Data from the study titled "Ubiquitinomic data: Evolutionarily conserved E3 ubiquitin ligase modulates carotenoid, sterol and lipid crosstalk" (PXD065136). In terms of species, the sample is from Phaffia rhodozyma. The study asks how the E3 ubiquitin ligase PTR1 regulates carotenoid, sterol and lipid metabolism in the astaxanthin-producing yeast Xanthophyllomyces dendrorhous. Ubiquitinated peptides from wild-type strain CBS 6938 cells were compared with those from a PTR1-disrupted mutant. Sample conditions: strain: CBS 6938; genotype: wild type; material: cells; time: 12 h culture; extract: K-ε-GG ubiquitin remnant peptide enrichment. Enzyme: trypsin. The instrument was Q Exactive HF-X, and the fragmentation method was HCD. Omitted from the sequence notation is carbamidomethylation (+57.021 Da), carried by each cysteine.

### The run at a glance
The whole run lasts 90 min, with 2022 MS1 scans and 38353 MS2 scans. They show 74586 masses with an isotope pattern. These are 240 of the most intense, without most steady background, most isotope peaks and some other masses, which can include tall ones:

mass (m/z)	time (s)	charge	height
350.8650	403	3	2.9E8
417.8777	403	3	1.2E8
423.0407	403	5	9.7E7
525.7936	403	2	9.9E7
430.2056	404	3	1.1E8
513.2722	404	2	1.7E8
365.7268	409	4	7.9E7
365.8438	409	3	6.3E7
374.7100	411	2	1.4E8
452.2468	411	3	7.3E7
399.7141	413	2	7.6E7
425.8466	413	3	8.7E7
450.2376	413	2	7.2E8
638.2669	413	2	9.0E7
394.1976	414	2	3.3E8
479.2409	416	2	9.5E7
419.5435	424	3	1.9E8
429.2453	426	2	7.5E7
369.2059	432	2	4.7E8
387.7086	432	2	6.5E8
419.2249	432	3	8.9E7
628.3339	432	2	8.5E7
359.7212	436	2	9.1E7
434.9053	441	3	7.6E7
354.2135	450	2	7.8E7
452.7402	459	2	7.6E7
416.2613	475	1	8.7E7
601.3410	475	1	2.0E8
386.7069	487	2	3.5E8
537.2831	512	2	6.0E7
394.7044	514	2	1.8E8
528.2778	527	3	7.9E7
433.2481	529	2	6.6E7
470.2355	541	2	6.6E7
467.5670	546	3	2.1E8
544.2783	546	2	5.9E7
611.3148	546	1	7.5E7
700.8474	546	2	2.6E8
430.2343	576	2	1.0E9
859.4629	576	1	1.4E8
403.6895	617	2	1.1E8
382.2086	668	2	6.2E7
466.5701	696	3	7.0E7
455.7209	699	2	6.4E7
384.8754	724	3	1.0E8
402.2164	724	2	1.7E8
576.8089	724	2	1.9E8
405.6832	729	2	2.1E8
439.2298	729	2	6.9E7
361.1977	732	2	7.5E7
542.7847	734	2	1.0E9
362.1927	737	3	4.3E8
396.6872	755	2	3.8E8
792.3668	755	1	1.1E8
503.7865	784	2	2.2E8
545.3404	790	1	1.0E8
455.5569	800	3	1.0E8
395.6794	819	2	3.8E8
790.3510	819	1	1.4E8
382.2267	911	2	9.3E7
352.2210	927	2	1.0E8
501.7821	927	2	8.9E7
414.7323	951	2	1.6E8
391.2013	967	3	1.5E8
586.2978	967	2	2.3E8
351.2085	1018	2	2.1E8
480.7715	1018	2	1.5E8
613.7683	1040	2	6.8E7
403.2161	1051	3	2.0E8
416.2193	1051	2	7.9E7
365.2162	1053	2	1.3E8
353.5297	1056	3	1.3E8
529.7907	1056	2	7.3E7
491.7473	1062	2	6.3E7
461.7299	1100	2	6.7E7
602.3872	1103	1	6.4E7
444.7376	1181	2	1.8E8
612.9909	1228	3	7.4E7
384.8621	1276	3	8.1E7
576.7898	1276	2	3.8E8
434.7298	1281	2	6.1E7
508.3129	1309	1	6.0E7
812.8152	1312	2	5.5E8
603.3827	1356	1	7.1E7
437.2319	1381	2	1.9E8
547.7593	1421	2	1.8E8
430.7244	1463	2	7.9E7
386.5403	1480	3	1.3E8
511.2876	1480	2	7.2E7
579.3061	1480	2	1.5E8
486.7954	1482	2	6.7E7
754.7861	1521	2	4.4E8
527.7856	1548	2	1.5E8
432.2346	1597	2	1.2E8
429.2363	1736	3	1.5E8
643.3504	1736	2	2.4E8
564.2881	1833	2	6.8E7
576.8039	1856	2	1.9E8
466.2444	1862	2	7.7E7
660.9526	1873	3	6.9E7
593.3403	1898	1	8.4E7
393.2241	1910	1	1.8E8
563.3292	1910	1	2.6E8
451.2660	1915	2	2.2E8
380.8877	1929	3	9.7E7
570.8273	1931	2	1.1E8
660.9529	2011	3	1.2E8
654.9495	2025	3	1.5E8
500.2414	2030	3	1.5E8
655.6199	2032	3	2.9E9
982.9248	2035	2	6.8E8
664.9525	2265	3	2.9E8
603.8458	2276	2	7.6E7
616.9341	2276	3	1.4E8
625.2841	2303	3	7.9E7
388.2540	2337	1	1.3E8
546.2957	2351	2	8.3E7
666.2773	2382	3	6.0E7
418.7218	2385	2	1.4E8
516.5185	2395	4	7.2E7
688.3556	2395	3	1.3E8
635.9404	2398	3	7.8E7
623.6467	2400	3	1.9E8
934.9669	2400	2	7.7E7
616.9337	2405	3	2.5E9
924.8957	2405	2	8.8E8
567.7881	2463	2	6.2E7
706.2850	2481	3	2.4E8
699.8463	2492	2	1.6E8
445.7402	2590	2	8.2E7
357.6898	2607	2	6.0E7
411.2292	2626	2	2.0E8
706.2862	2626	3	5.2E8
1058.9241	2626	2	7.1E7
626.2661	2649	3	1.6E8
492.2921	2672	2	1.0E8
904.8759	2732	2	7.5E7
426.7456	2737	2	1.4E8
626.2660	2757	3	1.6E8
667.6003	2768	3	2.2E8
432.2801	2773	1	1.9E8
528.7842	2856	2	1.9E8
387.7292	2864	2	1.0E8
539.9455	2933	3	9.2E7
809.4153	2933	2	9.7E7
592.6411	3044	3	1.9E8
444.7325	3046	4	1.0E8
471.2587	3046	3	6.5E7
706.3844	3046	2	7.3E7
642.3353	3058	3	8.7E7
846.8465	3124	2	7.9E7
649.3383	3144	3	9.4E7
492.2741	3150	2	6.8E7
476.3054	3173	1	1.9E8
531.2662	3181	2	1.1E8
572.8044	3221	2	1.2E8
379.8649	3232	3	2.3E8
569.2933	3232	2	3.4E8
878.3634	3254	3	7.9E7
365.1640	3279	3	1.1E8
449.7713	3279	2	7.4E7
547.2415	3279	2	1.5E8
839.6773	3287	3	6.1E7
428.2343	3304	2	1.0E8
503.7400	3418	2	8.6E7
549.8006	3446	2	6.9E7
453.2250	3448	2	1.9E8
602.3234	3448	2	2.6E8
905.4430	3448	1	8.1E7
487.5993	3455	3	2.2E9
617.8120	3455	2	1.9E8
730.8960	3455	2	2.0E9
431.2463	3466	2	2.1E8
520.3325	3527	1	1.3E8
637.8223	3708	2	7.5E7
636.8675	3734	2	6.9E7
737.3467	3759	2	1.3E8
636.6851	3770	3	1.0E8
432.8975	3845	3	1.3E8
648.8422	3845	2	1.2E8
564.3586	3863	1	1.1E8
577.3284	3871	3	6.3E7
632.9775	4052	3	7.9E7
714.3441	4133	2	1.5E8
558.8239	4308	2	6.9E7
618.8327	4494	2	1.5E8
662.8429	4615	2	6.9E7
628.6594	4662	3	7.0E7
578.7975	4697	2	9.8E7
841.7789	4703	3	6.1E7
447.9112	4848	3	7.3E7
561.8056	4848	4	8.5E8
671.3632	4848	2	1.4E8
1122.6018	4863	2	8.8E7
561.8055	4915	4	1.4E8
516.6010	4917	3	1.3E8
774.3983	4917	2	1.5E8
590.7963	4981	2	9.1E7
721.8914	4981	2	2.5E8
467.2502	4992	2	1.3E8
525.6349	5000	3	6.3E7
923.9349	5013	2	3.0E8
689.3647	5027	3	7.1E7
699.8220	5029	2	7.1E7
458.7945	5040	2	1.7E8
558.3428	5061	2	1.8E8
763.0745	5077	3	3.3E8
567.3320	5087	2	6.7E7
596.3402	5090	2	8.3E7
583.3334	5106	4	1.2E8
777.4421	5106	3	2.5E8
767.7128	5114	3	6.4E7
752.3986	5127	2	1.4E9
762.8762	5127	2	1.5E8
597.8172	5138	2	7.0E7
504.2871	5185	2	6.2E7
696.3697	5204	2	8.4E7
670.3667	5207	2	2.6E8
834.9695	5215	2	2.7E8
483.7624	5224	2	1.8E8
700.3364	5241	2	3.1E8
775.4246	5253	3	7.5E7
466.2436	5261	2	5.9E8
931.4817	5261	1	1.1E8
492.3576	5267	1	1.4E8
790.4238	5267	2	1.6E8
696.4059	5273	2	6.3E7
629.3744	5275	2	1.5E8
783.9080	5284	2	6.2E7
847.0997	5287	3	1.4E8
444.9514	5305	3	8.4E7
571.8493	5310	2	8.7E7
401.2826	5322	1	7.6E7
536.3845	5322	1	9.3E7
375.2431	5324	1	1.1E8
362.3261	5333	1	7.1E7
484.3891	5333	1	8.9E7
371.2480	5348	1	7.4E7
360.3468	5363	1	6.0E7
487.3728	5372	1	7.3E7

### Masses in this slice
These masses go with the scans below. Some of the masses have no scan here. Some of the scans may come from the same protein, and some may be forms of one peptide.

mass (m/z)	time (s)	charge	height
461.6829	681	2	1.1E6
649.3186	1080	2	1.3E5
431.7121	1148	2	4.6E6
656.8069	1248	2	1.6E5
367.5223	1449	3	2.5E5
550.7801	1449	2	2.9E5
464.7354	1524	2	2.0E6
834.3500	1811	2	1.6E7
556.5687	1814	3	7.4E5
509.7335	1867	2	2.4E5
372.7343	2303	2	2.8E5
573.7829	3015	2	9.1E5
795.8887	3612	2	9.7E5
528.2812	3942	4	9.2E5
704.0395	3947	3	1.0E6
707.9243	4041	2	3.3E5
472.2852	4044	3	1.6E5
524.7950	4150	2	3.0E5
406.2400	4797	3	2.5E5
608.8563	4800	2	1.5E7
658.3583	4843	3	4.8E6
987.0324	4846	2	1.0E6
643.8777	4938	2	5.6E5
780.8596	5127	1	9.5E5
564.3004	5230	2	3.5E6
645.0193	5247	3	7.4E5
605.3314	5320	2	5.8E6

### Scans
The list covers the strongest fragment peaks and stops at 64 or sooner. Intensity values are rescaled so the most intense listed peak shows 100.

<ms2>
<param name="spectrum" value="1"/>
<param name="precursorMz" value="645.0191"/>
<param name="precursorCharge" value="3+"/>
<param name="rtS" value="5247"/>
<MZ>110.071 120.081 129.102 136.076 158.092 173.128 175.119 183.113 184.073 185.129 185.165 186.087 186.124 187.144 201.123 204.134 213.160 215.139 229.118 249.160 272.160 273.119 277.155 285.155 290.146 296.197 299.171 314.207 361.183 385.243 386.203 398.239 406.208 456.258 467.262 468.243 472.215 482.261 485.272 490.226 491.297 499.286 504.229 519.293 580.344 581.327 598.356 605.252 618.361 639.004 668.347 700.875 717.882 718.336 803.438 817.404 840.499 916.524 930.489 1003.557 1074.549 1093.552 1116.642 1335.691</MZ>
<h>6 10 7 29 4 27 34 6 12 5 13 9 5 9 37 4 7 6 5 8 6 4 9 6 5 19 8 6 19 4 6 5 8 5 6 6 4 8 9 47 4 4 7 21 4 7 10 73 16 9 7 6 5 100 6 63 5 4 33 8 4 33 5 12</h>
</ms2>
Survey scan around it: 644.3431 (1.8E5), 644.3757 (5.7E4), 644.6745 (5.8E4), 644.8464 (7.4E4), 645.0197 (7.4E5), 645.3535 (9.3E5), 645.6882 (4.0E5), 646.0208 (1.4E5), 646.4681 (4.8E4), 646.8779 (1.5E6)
Assignment: ISLANVK(gg)YLVLDEADR
Estimated confidence: 0.99
From: RNA helicase (A0A0F7SFG0, Phaffia rhodozyma)
Peak annotations: 136.076 imm Y | 158.092 y(1)-NH3 | 173.128 a(2) | 175.119 y(1) | 183.113 b(2)-H2O | 185.129 internal LA | 185.165 internal LV-CO | 186.087 internal AN | 201.123 b(2) | 213.160 internal LV | 229.118 internal LD | 249.160 internal YL-CO | 272.160 internal SLA | 273.119 y(2)-NH3 | 277.155 internal YL | 285.155 internal ANV | 290.146 y(2) | 296.197 b(3)-H2O | 299.171 internal LAN | 314.207 b(3) | 361.183 y(3) | 385.243 b(4) | 386.203 internal SLAN | 398.239 internal LANV | 406.208 internal K(gg)Y | 456.258 internal NVK(gg) | 472.215 y(4)-H2O | 482.261 b(5)-NH3 | 490.226 y(4) | 499.286 b(5) | 519.293 internal K(gg)YL | 580.344 b(6)-H2O | 581.327 b(6)-NH3 | 598.356 b(6) | 605.252 y(5) | 618.361 internal VK(gg)YL | 668.347 y(10)²⁺ | 717.882 y(11)²⁺ | 718.336 y(6) | 817.404 y(7) | 840.499 b(7) | 930.489 y(8) | 1003.557 b(8) | 1093.552 y(9) | 1116.642 b(9) | 1335.691 y(10)

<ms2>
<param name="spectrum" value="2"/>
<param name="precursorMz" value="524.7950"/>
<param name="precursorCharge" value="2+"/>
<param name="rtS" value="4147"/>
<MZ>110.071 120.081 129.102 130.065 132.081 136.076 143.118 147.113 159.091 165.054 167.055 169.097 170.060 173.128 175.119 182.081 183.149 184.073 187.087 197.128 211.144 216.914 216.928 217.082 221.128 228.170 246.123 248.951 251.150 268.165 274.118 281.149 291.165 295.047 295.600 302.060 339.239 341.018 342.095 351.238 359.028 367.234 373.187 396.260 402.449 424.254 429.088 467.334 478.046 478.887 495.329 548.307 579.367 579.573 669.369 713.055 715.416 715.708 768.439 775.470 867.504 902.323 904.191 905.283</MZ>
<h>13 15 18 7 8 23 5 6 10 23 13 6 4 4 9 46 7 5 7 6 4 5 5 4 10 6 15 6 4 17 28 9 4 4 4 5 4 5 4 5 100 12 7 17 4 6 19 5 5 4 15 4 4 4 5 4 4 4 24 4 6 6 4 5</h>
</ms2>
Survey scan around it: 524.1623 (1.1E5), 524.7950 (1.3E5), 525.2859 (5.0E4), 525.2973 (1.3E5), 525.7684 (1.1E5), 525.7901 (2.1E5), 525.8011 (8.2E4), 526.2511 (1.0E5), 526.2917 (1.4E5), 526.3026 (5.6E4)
Assignment: SWVKPAVVY
Estimated confidence: 0.99
From: RNA helicase (A0A0F7SFG0, Phaffia rhodozyma)
Peak annotations: 136.076 imm Y | 159.091 imm W | 182.081 y(1) | 246.123 a(2) | 268.165 internal PAV | 274.118 b(2) | 281.149 y(2) | 367.234 internal PAVV | 373.187 b(3) | 396.260 internal VKPA | 548.307 y(5) | 669.369 b(6) | 768.439 b(7) | 775.470 y(7) | 867.504 b(8)

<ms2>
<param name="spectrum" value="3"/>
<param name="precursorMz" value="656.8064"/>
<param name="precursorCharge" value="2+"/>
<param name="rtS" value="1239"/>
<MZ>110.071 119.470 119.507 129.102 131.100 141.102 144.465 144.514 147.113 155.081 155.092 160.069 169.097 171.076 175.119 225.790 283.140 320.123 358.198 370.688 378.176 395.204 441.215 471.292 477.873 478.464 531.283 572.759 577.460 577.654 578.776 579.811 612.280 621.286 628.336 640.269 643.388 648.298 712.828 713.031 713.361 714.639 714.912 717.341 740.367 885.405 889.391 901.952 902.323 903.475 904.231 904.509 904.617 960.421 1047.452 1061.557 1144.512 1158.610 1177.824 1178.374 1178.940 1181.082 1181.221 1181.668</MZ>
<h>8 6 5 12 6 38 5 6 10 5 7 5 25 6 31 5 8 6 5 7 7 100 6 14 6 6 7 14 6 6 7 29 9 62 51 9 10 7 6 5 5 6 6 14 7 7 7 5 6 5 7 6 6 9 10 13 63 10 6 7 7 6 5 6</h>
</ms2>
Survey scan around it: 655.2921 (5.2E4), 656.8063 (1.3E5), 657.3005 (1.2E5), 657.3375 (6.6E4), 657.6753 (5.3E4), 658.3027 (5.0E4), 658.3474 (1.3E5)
Assignment: APPSAGDSFNGHR
Estimated confidence: 0.98
From: RNA helicase (A0A0F7SFG0, Phaffia rhodozyma)
Peak annotations: 110.071 imm H | 141.102 a(2) | 169.097 b(2) | 175.119 y(1) | 572.759 y(11)²⁺ | 612.280 y(12)-H2O²⁺ | 621.286 y(12)²⁺ | 717.341 y(6) | 889.391 y(8) | 960.421 y(9) | 1047.452 y(10) | 1144.512 y(11)

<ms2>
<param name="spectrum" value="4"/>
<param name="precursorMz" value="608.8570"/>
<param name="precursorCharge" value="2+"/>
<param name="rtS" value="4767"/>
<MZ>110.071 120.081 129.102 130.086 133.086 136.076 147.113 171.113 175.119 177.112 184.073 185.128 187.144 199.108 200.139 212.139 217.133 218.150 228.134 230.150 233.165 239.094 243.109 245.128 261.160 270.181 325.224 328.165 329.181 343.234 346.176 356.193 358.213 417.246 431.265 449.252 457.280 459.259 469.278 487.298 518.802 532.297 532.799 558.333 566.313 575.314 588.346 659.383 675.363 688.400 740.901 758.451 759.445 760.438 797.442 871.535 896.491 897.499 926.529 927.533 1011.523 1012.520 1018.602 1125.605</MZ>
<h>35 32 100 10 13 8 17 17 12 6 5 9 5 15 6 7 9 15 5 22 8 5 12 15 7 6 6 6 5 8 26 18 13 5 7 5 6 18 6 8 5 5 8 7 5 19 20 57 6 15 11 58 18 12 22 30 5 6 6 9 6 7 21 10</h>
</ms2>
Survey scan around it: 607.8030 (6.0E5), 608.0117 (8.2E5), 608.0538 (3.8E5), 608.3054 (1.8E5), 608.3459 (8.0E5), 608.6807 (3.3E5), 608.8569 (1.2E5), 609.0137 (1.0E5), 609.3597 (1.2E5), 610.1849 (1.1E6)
Assignment: TPFLVATAVAAR
Estimated confidence: 0.99
From: RNA helicase (A0A0F7SFG0, Phaffia rhodozyma)
Peak annotations: 120.081 imm F | 171.113 a(2) | 175.119 y(1) | 199.108 b(2) | 328.165 b(3)-H2O | 346.176 b(3) | 358.213 internal PFL | 431.265 a(4) | 459.259 b(4) | 487.298 y(5) | 558.333 b(5) | 588.346 y(6) | 659.383 y(7) | 758.451 y(8) | 871.535 y(9) | 1018.602 y(10)
Further peaks fit a co-eluting peptide: TKLNQIIDHALGTAQAK (3+, m/z 608.01): 147.113 y(1) | 218.150 y(2) | 230.150 b(2) | 343.234 b(3) | 417.246 y(4) | 457.280 b(4) | 575.314 y(6) | 688.400 y(7) | 896.491 y(9) | 926.529 b(8) | 1011.523 y(10)

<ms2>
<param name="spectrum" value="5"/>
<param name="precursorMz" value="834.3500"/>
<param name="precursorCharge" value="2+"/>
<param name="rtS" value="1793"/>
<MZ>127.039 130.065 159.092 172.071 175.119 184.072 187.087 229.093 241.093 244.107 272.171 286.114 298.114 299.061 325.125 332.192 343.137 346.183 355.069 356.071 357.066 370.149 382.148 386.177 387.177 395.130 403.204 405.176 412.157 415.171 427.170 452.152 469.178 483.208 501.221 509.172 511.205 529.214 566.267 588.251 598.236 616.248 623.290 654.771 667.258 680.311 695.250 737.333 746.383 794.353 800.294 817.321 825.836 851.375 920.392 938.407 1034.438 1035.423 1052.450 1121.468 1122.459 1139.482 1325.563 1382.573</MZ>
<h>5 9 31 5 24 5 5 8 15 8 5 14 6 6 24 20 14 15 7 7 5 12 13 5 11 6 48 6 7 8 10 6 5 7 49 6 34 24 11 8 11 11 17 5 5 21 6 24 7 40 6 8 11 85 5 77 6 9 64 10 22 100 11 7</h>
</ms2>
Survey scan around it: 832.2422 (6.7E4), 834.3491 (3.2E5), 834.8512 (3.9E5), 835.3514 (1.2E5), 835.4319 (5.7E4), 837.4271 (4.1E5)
Assignment: GGGGGGWSNSGGGGGYGGNR
Estimated confidence: 0.99
From: RNA helicase (A0A0F7SFG0, Phaffia rhodozyma)
Peak annotations: 159.092 imm W | 172.071 b(3) | 175.119 y(1) | 229.093 b(4) | 244.107 internal GW | 286.114 b(5) | 325.125 b(6)-H2O | 343.137 b(6) | 346.183 y(3) | 386.177 y(4)-NH3 | 403.204 y(4) | 501.221 a(7) | 511.205 b(7)-H2O | 529.214 b(7) | 566.267 y(5) | 588.251 a(8) | 598.236 b(8)-H2O | 616.248 b(8) | 623.290 y(6) | 654.771 y(14)-NH3²⁺ | 680.311 y(7) | 737.333 y(8) | 794.353 y(9) | 800.294 b(10)-NH3 | 817.321 b(10) | 825.836 prec-NH3²⁺ | 851.375 y(10) | 920.392 y(11)-H2O | 938.407 y(11) | 1034.438 y(12)-H2O | 1035.423 y(12)-NH3 | 1052.450 y(12) | 1121.468 y(13)-H2O | 1122.459 y(13)-NH3 | 1139.482 y(13) | 1325.563 y(14) | 1382.573 y(15)

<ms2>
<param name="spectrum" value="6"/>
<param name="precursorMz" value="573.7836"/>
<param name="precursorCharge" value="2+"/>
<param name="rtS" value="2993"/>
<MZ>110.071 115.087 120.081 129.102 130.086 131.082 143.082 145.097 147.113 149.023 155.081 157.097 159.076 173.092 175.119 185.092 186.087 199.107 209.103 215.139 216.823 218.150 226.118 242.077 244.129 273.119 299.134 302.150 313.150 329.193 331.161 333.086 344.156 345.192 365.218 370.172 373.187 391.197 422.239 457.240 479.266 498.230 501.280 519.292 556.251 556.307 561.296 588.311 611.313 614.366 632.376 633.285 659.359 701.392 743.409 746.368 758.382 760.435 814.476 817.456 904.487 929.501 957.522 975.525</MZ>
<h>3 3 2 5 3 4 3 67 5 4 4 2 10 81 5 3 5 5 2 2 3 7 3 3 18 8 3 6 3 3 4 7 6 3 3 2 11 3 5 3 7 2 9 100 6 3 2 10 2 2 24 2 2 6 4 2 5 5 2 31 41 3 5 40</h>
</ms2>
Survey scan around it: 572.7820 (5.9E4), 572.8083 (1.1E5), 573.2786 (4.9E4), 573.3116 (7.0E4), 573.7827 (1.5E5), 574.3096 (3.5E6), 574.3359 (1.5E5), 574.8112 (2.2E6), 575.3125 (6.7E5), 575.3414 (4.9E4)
Assignment: GCDLLSATPGR
Estimated confidence: 0.90
From: RNA helicase (A0A0F7SFG0, Phaffia rhodozyma)
Peak annotations: 175.119 y(1) | 329.193 y(3) | 333.086 b(3) | 501.280 y(5) | 588.311 y(6) | 701.392 y(7) | 814.476 y(8) | 929.501 y(9)
Further peaks fit a co-eluting peptide: TAASGQLPGFAK (2+, m/z 574.31): 147.113 y(1) | 173.092 b(2) | 218.150 y(2) | 244.129 b(3) | 331.161 b(4) | 365.218 y(3) | 422.239 y(4) | 519.292 y(5) | 632.376 y(6) | 760.435 y(7) | 817.456 y(8) | 904.487 y(9) | 975.525 y(10)

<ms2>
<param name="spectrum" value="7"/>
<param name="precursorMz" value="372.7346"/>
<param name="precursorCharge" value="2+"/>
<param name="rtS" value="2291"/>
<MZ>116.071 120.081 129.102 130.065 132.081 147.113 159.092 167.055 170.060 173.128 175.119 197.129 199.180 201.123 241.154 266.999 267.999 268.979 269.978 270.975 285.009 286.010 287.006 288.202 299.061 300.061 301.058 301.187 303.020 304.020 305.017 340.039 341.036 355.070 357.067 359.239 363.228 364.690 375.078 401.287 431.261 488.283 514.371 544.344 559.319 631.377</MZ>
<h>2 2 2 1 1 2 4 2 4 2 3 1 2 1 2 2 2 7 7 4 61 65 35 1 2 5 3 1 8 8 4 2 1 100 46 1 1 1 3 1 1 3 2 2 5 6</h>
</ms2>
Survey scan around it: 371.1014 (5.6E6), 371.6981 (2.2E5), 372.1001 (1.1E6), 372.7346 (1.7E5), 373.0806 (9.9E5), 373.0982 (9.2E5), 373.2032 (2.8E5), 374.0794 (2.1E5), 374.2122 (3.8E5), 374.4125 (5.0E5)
Assignment: ISLANVK
Estimated confidence: 0.90
From: RNA helicase (A0A0F7SFG0, Phaffia rhodozyma)
Peak annotations: 129.102 y(1)-H2O | 147.113 y(1) | 173.128 a(2) | 201.123 b(2) | 431.261 y(4) | 544.344 y(5) | 631.377 y(6)

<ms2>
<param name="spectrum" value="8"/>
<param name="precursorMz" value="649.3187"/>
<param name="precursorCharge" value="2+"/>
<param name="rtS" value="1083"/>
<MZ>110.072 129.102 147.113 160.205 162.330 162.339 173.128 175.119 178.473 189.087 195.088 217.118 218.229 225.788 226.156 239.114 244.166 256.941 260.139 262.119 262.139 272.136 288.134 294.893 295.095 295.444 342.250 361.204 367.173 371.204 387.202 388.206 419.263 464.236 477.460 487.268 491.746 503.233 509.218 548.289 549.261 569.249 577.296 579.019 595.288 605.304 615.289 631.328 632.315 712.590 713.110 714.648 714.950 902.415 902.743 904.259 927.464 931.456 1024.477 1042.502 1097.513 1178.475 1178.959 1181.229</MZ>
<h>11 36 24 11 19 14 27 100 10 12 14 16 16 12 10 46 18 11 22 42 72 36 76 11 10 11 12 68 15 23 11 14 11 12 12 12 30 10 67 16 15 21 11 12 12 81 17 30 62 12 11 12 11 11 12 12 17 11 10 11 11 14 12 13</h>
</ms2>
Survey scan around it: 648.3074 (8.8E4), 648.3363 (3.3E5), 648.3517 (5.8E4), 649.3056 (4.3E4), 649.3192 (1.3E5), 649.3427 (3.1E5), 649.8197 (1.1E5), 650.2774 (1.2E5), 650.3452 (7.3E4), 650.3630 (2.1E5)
Assignment: THQHTGINFDK
Estimated confidence: 0.90
From: RNA helicase (A0A0F7SFG0, Phaffia rhodozyma)
Peak annotations: 110.072 imm H | 129.102 y(1)-H2O | 147.113 y(1) | 239.114 b(2) | 262.139 y(2) | 367.173 b(3) | 931.456 y(8) | 1042.502 y(9)-NH3

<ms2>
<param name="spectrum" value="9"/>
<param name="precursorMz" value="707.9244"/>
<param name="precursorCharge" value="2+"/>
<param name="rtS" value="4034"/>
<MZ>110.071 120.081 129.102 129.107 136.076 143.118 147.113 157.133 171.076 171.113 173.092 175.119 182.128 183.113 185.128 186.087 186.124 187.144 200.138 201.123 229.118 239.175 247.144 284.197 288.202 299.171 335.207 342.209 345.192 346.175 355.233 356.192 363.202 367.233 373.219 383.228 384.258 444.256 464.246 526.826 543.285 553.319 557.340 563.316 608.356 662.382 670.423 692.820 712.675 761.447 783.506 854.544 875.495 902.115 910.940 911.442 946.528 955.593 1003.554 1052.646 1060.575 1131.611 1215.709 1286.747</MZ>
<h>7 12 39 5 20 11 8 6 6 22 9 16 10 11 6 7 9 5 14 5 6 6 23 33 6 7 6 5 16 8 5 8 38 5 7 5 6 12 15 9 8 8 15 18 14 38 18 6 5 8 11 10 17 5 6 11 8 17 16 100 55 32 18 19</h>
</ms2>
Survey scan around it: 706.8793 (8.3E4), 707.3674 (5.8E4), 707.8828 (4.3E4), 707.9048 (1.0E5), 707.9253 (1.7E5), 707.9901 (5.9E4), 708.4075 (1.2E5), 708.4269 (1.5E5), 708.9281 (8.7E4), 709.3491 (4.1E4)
Assignment: KAYPTALILAPTR
Estimated confidence: 0.99
From: RNA helicase (A0A0F7SFG0, Phaffia rhodozyma)
Peak annotations: 136.076 imm Y | 157.133 internal AL-CO | 173.092 internal TA | 175.119 y(1) | 182.128 b(2)-H2O | 183.113 b(2)-NH3 | 185.128 internal AL | 200.138 b(2) | 335.207 a(3) | 345.192 b(3)-H2O | 346.175 b(3)-NH3 | 356.192 y(3)-NH3 | 363.202 b(3) | 373.219 y(3) | 383.228 internal PTAL | 444.256 y(4) | 526.826 y(10)²⁺ | 557.340 y(5) | 608.356 y(11)²⁺ | 670.423 y(6) | 783.506 y(7) | 854.544 y(8) | 955.593 y(9) | 1052.646 y(10) | 1215.709 y(11) | 1286.747 y(12)
Further peaks fit a co-eluting peptide: GLLAGGANVVVTTSR (2+, m/z 707.90): 171.113 b(2) | 284.197 b(3) | 355.233 b(4) | 464.246 y(4) | 563.316 y(5) | 662.382 y(6) | 761.447 y(7) | 875.495 y(8) | 946.528 y(9) | 1003.554 y(10) | 1060.575 y(11) | 1131.611 y(12)

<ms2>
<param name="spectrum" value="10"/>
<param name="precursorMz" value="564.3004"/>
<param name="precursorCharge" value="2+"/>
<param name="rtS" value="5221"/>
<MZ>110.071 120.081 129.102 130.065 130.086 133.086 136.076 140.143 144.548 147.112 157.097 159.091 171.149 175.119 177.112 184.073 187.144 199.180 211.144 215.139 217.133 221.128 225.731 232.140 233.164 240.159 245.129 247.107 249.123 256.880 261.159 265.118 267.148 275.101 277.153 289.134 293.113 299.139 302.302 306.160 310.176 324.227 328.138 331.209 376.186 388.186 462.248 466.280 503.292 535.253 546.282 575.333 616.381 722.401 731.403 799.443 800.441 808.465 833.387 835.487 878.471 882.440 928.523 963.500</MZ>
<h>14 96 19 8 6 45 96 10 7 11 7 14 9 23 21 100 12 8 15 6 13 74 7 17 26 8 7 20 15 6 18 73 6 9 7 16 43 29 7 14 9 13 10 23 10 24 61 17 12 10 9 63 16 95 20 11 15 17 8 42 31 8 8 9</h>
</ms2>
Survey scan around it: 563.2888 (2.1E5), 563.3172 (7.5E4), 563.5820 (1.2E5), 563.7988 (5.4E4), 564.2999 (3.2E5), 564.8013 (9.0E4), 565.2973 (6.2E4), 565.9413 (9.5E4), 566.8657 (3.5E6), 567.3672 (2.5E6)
Assignment: EYIFLMVGR
Estimated confidence: 0.99
From: RNA helicase (A0A0F7SFG0, Phaffia rhodozyma)
Peak annotations: 120.081 imm F | 129.102 internal VG-CO | 136.076 imm Y | 157.097 internal VG | 175.119 y(1) | 232.140 y(2) | 233.164 internal IF-CO | 245.129 internal LM | 261.159 internal IF | 265.118 a(2) | 275.101 b(2)-H2O | 277.153 internal YI | 293.113 b(2) | 331.209 y(3) | 388.186 b(3)-H2O | 462.248 y(4) | 535.253 b(4)-H2O | 575.333 y(5) | 722.401 y(6) | 835.487 y(7)
Further peaks fit a co-eluting peptide: TFFDLITNR (2+, m/z 563.80): 249.123 b(2) | 503.292 y(4) | 616.381 y(5) | 731.403 y(6) | 878.471 y(7)

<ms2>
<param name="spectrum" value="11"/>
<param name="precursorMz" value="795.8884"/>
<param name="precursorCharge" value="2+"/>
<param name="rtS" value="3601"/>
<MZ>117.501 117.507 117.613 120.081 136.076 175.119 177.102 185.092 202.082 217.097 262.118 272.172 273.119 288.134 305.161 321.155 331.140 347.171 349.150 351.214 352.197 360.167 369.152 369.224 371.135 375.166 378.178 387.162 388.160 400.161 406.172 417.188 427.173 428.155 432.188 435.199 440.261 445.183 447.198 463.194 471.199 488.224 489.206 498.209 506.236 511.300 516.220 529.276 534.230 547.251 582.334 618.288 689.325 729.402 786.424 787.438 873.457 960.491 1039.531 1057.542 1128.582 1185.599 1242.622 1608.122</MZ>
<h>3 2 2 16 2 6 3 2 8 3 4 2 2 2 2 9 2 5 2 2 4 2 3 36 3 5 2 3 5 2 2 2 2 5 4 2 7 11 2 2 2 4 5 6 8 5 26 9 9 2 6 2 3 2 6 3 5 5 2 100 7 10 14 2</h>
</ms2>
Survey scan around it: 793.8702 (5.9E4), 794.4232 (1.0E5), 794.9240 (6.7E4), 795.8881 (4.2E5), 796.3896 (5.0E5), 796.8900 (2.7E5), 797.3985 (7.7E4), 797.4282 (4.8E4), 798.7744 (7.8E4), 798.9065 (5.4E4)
Assignment: SGGFGGAPSSGFAAAPPR
Estimated confidence: 0.99
From: RNA helicase (A0A0F7SFG0, Phaffia rhodozyma)
Peak annotations: 120.081 imm F | 175.119 y(1) | 185.092 internal PS | 202.082 b(3) | 262.118 internal GGF | 272.172 y(2) | 321.155 a(4) | 331.140 b(4)-H2O | 347.171 internal GFAA | 349.150 b(4) | 351.214 y(3)-H2O | 352.197 y(3)-NH3 | 369.224 y(3) | 378.178 a(5) | 388.160 b(5)-H2O | 406.172 b(5) | 435.199 a(6) | 440.261 y(4) | 445.183 b(6)-H2O | 463.194 b(6) | 506.236 a(7) | 511.300 y(5) | 516.220 b(7)-H2O | 529.276 y(11)²⁺ | 534.230 b(7) | 547.251 internal PSSGFA | 582.334 y(6) | 729.402 y(7) | 786.424 y(8) | 873.457 y(9) | 960.491 y(10) | 1039.531 y(11)-H2O | 1057.542 y(11) | 1128.582 y(12) | 1185.599 y(13) | 1242.622 y(14)

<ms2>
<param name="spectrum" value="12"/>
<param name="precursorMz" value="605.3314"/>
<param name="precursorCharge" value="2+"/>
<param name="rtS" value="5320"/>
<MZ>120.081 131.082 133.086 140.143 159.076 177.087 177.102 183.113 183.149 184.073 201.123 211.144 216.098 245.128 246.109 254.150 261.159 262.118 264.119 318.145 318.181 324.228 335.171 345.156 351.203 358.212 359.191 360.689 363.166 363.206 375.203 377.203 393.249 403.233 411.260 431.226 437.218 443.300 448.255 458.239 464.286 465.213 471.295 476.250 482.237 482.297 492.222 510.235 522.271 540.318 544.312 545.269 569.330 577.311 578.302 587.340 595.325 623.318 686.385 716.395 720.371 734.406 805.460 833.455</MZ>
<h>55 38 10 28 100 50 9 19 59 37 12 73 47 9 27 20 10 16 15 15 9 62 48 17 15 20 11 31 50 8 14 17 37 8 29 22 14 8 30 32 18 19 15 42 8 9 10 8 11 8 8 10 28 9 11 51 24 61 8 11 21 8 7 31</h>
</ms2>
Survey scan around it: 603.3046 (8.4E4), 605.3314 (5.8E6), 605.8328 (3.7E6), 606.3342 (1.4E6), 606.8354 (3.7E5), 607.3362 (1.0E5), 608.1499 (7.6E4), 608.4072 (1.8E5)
Assignment: TGGFLFPILSAS
Estimated confidence: 0.99
From: RNA helicase (A0A0F7SFG0, Phaffia rhodozyma)
Peak annotations: 120.081 imm F | 131.082 a(2) | 159.076 b(2) | 177.087 y(2) | 183.113 internal LS-H2O | 183.149 internal PI-CO | 201.123 internal LS | 211.144 internal PI | 216.098 b(3) | 245.128 internal FP | 246.109 y(3)-H2O | 261.159 internal FL | 262.118 internal GGF | 264.119 y(3) | 318.181 internal GFL | 324.228 internal PIL | 335.171 a(4) | 345.156 b(4)-H2O | 358.212 internal LFP | 359.191 y(4)-H2O | 363.166 b(4) | 375.203 internal GGFL | 377.203 y(4) | 411.260 internal PILS | 448.255 a(5) | 458.239 b(5)-H2O | 471.295 internal LFPI | 476.250 b(5) | 482.297 internal PILSA | 569.330 y(6)-H2O | 587.340 y(6) | 595.325 a(6) | 623.318 b(6) | 716.395 y(7)-H2O | 720.371 b(7) | 734.406 y(7) | 805.460 a(8) | 833.455 b(8)

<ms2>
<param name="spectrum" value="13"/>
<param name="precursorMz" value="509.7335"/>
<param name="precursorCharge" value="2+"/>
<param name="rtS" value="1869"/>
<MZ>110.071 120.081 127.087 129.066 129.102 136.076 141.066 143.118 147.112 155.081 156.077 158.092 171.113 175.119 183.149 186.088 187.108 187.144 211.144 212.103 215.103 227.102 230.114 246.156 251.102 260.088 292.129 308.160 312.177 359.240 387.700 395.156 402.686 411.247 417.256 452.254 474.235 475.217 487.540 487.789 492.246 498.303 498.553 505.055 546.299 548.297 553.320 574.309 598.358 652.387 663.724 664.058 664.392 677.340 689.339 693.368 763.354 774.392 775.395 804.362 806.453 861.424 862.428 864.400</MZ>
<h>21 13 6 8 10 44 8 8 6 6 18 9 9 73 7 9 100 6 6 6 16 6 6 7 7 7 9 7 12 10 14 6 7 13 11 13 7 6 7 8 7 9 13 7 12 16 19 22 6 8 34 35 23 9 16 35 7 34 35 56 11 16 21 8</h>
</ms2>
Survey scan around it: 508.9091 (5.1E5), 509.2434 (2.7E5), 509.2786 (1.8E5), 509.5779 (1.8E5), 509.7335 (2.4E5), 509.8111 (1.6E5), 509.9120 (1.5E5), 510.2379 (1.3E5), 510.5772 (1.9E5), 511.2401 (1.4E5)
Assignment: DVDDYVHR
Estimated confidence: 0.99
From: RNA helicase (A0A0F7SFG0, Phaffia rhodozyma)
Peak annotations: 110.071 imm H | 136.076 imm Y | 158.092 y(1)-NH3 | 175.119 y(1) | 187.108 a(2) | 215.103 b(2) | 312.177 y(2) | 402.686 y(6)²⁺ | 411.247 y(3) | 574.309 y(4) | 689.339 y(5) | 804.362 y(6)

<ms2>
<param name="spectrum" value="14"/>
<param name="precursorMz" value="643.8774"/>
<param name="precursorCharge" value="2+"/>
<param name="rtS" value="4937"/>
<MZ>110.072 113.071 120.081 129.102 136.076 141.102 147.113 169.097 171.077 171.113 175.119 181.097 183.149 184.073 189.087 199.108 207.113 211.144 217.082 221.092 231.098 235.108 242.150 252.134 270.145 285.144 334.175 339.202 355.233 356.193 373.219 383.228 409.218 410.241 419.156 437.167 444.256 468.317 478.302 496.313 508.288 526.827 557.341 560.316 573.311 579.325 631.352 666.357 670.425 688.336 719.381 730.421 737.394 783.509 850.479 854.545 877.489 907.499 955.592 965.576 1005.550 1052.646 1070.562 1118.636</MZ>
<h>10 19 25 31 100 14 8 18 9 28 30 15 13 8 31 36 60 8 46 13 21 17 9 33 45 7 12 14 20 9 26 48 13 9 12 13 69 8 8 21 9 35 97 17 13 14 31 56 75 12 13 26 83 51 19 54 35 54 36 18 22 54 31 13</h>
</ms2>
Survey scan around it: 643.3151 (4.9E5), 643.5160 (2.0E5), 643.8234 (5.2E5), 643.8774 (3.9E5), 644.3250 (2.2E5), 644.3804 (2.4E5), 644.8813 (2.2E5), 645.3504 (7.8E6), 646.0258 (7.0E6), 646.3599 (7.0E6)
Compared with scan 9, the neutral mass is about 128.09 Da lighter. Shared peaks include scan 9's y(4), y(5), y(6), y(7), y(8), y(9), y(10) and y(10)²⁺. Moved by the same mass: scan 9's b(3) to 235.108 (b(2) here).
Assignment: AYPTALILAPTR
Estimated confidence: 0.99
From: RNA helicase (A0A0F7SFG0, Phaffia rhodozyma)
Peak annotations: 136.076 imm Y | 141.102 internal AP-CO | 169.097 internal AP | 171.113 internal PT-CO | 175.119 y(1) | 181.097 internal PT-H2O | 199.108 internal PT | 207.113 a(2) | 235.108 b(2) | 252.134 internal PTA-H2O | 270.145 internal PTA | 356.193 y(3)-NH3 | 373.219 y(3) | 383.228 internal PTAL | 444.256 y(4) | 478.302 y(9)²⁺ | 496.313 internal PTALI | 526.827 y(10)²⁺ | 557.341 y(5) | 670.425 y(6) | 730.421 b(7) | 783.509 y(7) | 854.545 y(8) | 955.592 y(9) | 1052.646 y(10)

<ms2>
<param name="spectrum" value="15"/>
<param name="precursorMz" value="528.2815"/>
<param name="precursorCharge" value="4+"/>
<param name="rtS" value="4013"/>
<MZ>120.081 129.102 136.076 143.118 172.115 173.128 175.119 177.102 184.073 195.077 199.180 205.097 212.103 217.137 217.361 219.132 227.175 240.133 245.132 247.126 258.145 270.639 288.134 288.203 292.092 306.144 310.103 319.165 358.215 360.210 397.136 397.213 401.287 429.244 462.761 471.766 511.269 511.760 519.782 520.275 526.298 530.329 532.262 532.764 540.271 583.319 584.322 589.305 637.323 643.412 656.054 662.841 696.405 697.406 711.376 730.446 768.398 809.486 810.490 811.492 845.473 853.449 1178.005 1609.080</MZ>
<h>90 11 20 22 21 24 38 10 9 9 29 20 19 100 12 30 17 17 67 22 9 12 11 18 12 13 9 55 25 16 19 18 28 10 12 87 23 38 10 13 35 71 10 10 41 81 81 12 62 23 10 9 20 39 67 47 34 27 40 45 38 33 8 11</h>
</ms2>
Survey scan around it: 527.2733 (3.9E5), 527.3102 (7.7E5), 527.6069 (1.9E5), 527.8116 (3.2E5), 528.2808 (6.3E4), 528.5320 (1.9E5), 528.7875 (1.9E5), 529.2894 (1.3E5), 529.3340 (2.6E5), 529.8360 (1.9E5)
Assignment: FGTVGLNPTRPAYVPPHMR
Estimated confidence: 0.99
From: RNA helicase (A0A0F7SFG0, Phaffia rhodozyma)
Peak annotations: 120.081 imm F | 136.076 imm Y | 175.119 y(1) | 177.102 a(2) | 205.097 b(2) | 240.133 internal GTV-H2O | 258.145 internal GTV | 270.639 y(4)²⁺ | 288.134 b(3)-H2O | 306.144 b(3) | 319.165 y(5)²⁺ | 540.271 y(4) | 637.323 y(5) | 711.376 y(12)²⁺ | 768.398 y(13)²⁺ | 853.449 y(15)²⁺
Further peaks fit a co-eluting peptide: MILIGPPGAGK (2+, m/z 527.31): 245.132 b(2) | 358.215 b(3) | 429.244 y(5) | 526.298 y(6) | 583.319 y(7) | 696.405 y(8) | 809.486 y(9)

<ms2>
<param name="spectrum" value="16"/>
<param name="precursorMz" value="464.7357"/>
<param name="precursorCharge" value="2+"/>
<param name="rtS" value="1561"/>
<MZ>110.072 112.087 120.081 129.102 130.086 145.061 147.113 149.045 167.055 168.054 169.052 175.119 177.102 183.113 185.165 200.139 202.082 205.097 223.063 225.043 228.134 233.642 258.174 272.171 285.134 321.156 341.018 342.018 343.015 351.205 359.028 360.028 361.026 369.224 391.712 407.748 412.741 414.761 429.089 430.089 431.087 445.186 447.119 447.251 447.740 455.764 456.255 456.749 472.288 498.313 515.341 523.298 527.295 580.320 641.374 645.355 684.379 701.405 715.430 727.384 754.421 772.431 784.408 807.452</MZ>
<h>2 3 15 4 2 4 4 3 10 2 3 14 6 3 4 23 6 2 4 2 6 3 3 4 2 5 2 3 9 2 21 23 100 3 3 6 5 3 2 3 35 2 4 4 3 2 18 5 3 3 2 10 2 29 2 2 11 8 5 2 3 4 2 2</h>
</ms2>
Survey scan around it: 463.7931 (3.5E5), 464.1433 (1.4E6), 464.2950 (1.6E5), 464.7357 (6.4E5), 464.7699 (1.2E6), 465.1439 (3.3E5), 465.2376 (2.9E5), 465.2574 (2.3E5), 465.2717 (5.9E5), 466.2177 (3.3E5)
Assignment: SGGFGGPPPR
Estimated confidence: 0.99
From: RNA helicase (A0A0F7SFG0, Phaffia rhodozyma)
Peak annotations: 112.087 imm R-NH3 | 120.081 imm F | 145.061 b(2) | 175.119 y(1) | 202.082 b(3) | 272.171 y(2) | 369.224 y(3) | 445.186 b(6)-H2O | 523.298 y(5) | 580.320 y(6) | 727.384 y(7) | 784.408 y(8)

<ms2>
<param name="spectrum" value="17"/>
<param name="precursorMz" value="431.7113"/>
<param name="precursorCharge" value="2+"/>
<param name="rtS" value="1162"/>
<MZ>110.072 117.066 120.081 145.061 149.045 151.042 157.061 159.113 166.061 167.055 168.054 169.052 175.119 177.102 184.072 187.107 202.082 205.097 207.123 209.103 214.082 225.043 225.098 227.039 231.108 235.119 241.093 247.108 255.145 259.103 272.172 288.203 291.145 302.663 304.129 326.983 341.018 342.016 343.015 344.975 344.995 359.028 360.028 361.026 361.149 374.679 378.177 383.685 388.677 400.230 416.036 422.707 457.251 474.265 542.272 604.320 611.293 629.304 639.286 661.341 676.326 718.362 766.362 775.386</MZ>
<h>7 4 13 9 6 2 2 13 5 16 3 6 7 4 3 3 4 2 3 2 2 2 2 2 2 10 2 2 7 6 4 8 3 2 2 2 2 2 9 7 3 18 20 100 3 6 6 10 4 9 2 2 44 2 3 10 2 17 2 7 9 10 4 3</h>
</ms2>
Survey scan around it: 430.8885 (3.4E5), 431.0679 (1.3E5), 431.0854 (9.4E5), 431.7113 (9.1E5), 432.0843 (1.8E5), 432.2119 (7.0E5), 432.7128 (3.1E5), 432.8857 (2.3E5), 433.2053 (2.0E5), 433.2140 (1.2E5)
Assignment: SGGGFGGAPR
Estimated confidence: 0.99
From: RNA helicase (A0A0F7SFG0, Phaffia rhodozyma)
Peak annotations: 117.066 a(2) | 120.081 imm F | 145.061 b(2) | 175.119 y(1) | 184.072 b(3)-H2O | 202.082 b(3) | 231.108 a(4) | 241.093 b(4)-H2O | 255.145 y(2)-NH3 | 259.103 b(4) | 272.172 y(2) | 302.663 y(6)²⁺ | 400.230 y(4) | 422.707 prec-H2O²⁺ | 457.251 y(5) | 604.320 y(6) | 661.341 y(7) | 718.362 y(8) | 775.386 y(9)

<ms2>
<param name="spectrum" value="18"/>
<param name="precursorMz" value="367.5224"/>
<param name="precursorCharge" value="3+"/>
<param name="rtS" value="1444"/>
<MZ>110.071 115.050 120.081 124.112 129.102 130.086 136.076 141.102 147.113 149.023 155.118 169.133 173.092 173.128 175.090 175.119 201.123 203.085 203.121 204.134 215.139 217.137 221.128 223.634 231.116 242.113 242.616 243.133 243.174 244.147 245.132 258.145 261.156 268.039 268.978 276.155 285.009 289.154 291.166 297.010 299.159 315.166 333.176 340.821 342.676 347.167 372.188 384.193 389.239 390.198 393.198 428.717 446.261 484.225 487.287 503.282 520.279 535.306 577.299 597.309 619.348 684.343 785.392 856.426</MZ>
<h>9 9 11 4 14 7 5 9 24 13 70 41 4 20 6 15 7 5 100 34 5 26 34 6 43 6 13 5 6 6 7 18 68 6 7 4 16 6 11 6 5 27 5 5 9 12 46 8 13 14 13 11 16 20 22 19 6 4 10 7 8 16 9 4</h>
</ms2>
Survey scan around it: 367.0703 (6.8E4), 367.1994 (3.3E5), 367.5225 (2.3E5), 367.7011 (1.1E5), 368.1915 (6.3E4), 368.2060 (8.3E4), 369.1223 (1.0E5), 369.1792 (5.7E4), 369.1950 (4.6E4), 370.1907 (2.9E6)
Assignment: LMATSIHGDR
Estimated confidence: 0.99
From: RNA helicase (A0A0F7SFG0, Phaffia rhodozyma)
Peak annotations: 110.071 imm H | 175.119 y(1) | 217.137 a(2) | 242.616 y(4)²⁺ | 245.132 b(2) | 299.159 y(5)²⁺ | 342.676 y(6)²⁺ | 347.167 y(3) | 384.193 y(7)-H2O²⁺ | 393.198 y(7)²⁺ | 428.717 y(8)²⁺ | 484.225 y(4) | 597.309 y(5) | 684.343 y(6) | 785.392 y(7) | 856.426 y(8)

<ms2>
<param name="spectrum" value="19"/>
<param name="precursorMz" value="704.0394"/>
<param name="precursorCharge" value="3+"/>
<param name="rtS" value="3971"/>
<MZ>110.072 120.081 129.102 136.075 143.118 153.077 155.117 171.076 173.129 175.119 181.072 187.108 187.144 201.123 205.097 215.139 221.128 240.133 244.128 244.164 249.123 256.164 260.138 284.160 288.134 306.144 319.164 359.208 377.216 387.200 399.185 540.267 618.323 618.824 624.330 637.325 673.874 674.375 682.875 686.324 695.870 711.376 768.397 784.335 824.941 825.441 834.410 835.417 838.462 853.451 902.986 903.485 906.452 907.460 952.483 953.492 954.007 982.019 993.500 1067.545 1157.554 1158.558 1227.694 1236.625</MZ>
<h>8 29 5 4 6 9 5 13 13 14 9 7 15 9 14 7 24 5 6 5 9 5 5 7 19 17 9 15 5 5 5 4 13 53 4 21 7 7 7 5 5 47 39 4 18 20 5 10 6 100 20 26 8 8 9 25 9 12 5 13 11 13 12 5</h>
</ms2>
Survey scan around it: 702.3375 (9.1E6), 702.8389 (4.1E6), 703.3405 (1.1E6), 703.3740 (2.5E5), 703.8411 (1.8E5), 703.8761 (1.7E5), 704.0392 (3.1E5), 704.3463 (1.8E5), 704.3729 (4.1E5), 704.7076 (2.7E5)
Same neutral mass as scan 15, at another charge. Recurring here: scan 15's b(3), y(1), y(4), y(5), y(5)²⁺, y(12)²⁺, y(13)²⁺ and y(15)²⁺.
Assignment: FGTVGLNPTRPAYVPPHMR
Estimated confidence: 0.99
From: RNA helicase (A0A0F7SFG0, Phaffia rhodozyma)
Peak annotations: 110.072 imm H | 120.081 imm F | 136.075 imm Y | 173.129 internal TV-CO | 175.119 y(1) | 201.123 internal TV | 205.097 b(2) | 288.134 b(3)-H2O | 306.144 b(3) | 319.164 y(5)²⁺ | 387.200 b(4)-H2O | 540.267 y(4) | 637.325 y(5) | 711.376 y(12)²⁺ | 768.397 y(13)²⁺ | 824.941 y(14)²⁺ | 825.441 b(16)-H2O²⁺ | 853.451 y(15)²⁺ | 982.019 y(18)²⁺ | 1067.545 y(9)

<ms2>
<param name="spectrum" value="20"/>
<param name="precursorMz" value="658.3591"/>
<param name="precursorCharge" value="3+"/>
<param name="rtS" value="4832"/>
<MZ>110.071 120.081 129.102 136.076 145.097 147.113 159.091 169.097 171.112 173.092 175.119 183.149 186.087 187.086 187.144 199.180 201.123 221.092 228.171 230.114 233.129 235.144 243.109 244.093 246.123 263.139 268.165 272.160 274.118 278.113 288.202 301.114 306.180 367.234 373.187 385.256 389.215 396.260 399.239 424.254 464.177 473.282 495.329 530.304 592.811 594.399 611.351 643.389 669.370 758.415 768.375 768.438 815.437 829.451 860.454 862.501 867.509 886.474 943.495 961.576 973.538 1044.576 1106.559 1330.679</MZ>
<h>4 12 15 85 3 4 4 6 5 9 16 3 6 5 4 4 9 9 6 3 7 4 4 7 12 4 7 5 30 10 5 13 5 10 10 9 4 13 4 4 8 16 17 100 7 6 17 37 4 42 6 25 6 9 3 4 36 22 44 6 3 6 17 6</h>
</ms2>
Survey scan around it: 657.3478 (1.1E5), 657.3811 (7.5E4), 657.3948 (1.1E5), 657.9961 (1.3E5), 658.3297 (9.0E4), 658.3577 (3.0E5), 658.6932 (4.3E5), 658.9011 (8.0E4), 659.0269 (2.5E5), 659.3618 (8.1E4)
Against scan 2, this peptide measures about 924.48 Da heavier. Shared peaks include that scan's b(2), b(3), b(6), b(7) and b(8). Shifted by that mass: that scan's y(1) to 1106.559 (y(11) here).
Assignment: SWVKPAVVYGGADIGGQLR
Estimated confidence: 0.99
From: RNA helicase (A0A0F7SFG0, Phaffia rhodozyma)
Peak annotations: 136.076 imm Y | 159.091 imm W | 169.097 internal PA | 171.112 internal AV | 175.119 y(1) | 186.087 internal GQ | 221.092 internal YG | 228.171 internal VK | 235.144 internal VY-CO | 243.109 internal GGQ | 244.093 internal GAD | 246.123 a(2) | 263.139 internal VY | 268.165 internal PAV | 274.118 b(2) | 278.113 internal YGG | 288.202 y(2) | 301.114 internal GGAD | 367.234 internal PAVV | 373.187 b(3) | 396.260 internal VKPA | 399.239 y(3)-NH3 | 473.282 y(4) | 530.304 y(5) | 643.389 y(6) | 669.370 b(6) | 758.415 y(7) | 768.438 b(7) | 829.451 y(8) | 867.509 b(8) | 886.474 y(9) | 943.495 y(10) | 1106.559 y(11) | 1330.679 b(13)

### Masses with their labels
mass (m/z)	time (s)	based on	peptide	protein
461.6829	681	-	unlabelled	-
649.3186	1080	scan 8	THQHTGINFDK	RNA helicase (A0A0F7SFG0)
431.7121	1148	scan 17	SGGGFGGAPR	RNA helicase (A0A0F7SFG0)
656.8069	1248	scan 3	APPSAGDSFNGHR	RNA helicase (A0A0F7SFG0)
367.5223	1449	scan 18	LMATSIHGDR	RNA helicase (A0A0F7SFG0)
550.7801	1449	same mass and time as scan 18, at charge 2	LMATSIHGDR	RNA helicase (A0A0F7SFG0)
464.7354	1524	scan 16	SGGFGGPPPR	RNA helicase (A0A0F7SFG0)
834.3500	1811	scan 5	GGGGGGWSNSGGGGGYGGNR	RNA helicase (A0A0F7SFG0)
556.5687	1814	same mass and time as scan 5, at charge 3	GGGGGGWSNSGGGGGYGGNR	RNA helicase (A0A0F7SFG0)
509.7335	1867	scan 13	DVDDYVHR	RNA helicase (A0A0F7SFG0)
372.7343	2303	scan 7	ISLANVK	RNA helicase (A0A0F7SFG0)
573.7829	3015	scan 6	GCDLLSATPGR	RNA helicase (A0A0F7SFG0)
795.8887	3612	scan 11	SGGFGGAPSSGFAAAPPR	RNA helicase (A0A0F7SFG0)
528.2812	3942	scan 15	FGTVGLNPTRPAYVPPHMR	RNA helicase (A0A0F7SFG0)
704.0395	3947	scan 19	FGTVGLNPTRPAYVPPHMR	RNA helicase (A0A0F7SFG0)
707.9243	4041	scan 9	KAYPTALILAPTR	RNA helicase (A0A0F7SFG0)
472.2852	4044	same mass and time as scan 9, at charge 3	KAYPTALILAPTR	RNA helicase (A0A0F7SFG0)
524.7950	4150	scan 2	SWVKPAVVY	RNA helicase (A0A0F7SFG0)
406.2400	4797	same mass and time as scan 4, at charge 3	TPFLVATAVAAR	RNA helicase (A0A0F7SFG0)
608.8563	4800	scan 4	TPFLVATAVAAR	RNA helicase (A0A0F7SFG0)
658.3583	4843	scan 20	SWVKPAVVYGGADIGGQLR	RNA helicase (A0A0F7SFG0)
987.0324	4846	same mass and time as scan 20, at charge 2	SWVKPAVVYGGADIGGQLR	RNA helicase (A0A0F7SFG0)
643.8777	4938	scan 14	AYPTALILAPTR	RNA helicase (A0A0F7SFG0)
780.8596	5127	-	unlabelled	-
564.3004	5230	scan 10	EYIFLMVGR	RNA helicase (A0A0F7SFG0)
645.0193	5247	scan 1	ISLANVK(gg)YLVLDEADR	RNA helicase (A0A0F7SFG0)
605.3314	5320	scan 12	TGGFLFPILSAS	RNA helicase (A0A0F7SFG0)

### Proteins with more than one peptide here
- Scans 1, 2, 3, 4, 5, 6, 7, 8, 9, 10, 11, 12, 13, 14, 15, 16, 17, 18, 19 and 20: 19 peptides of RNA helicase (A0A0F7SFG0, Phaffia rhodozyma). These scans cover residues 25-43, 84-103, 134-144, 213-224, 231-243, 246-258, 275-293, 298-308, 318-333, 381-389, 451-460, 477-488, 506-513 and 587-624 of its 644 residues.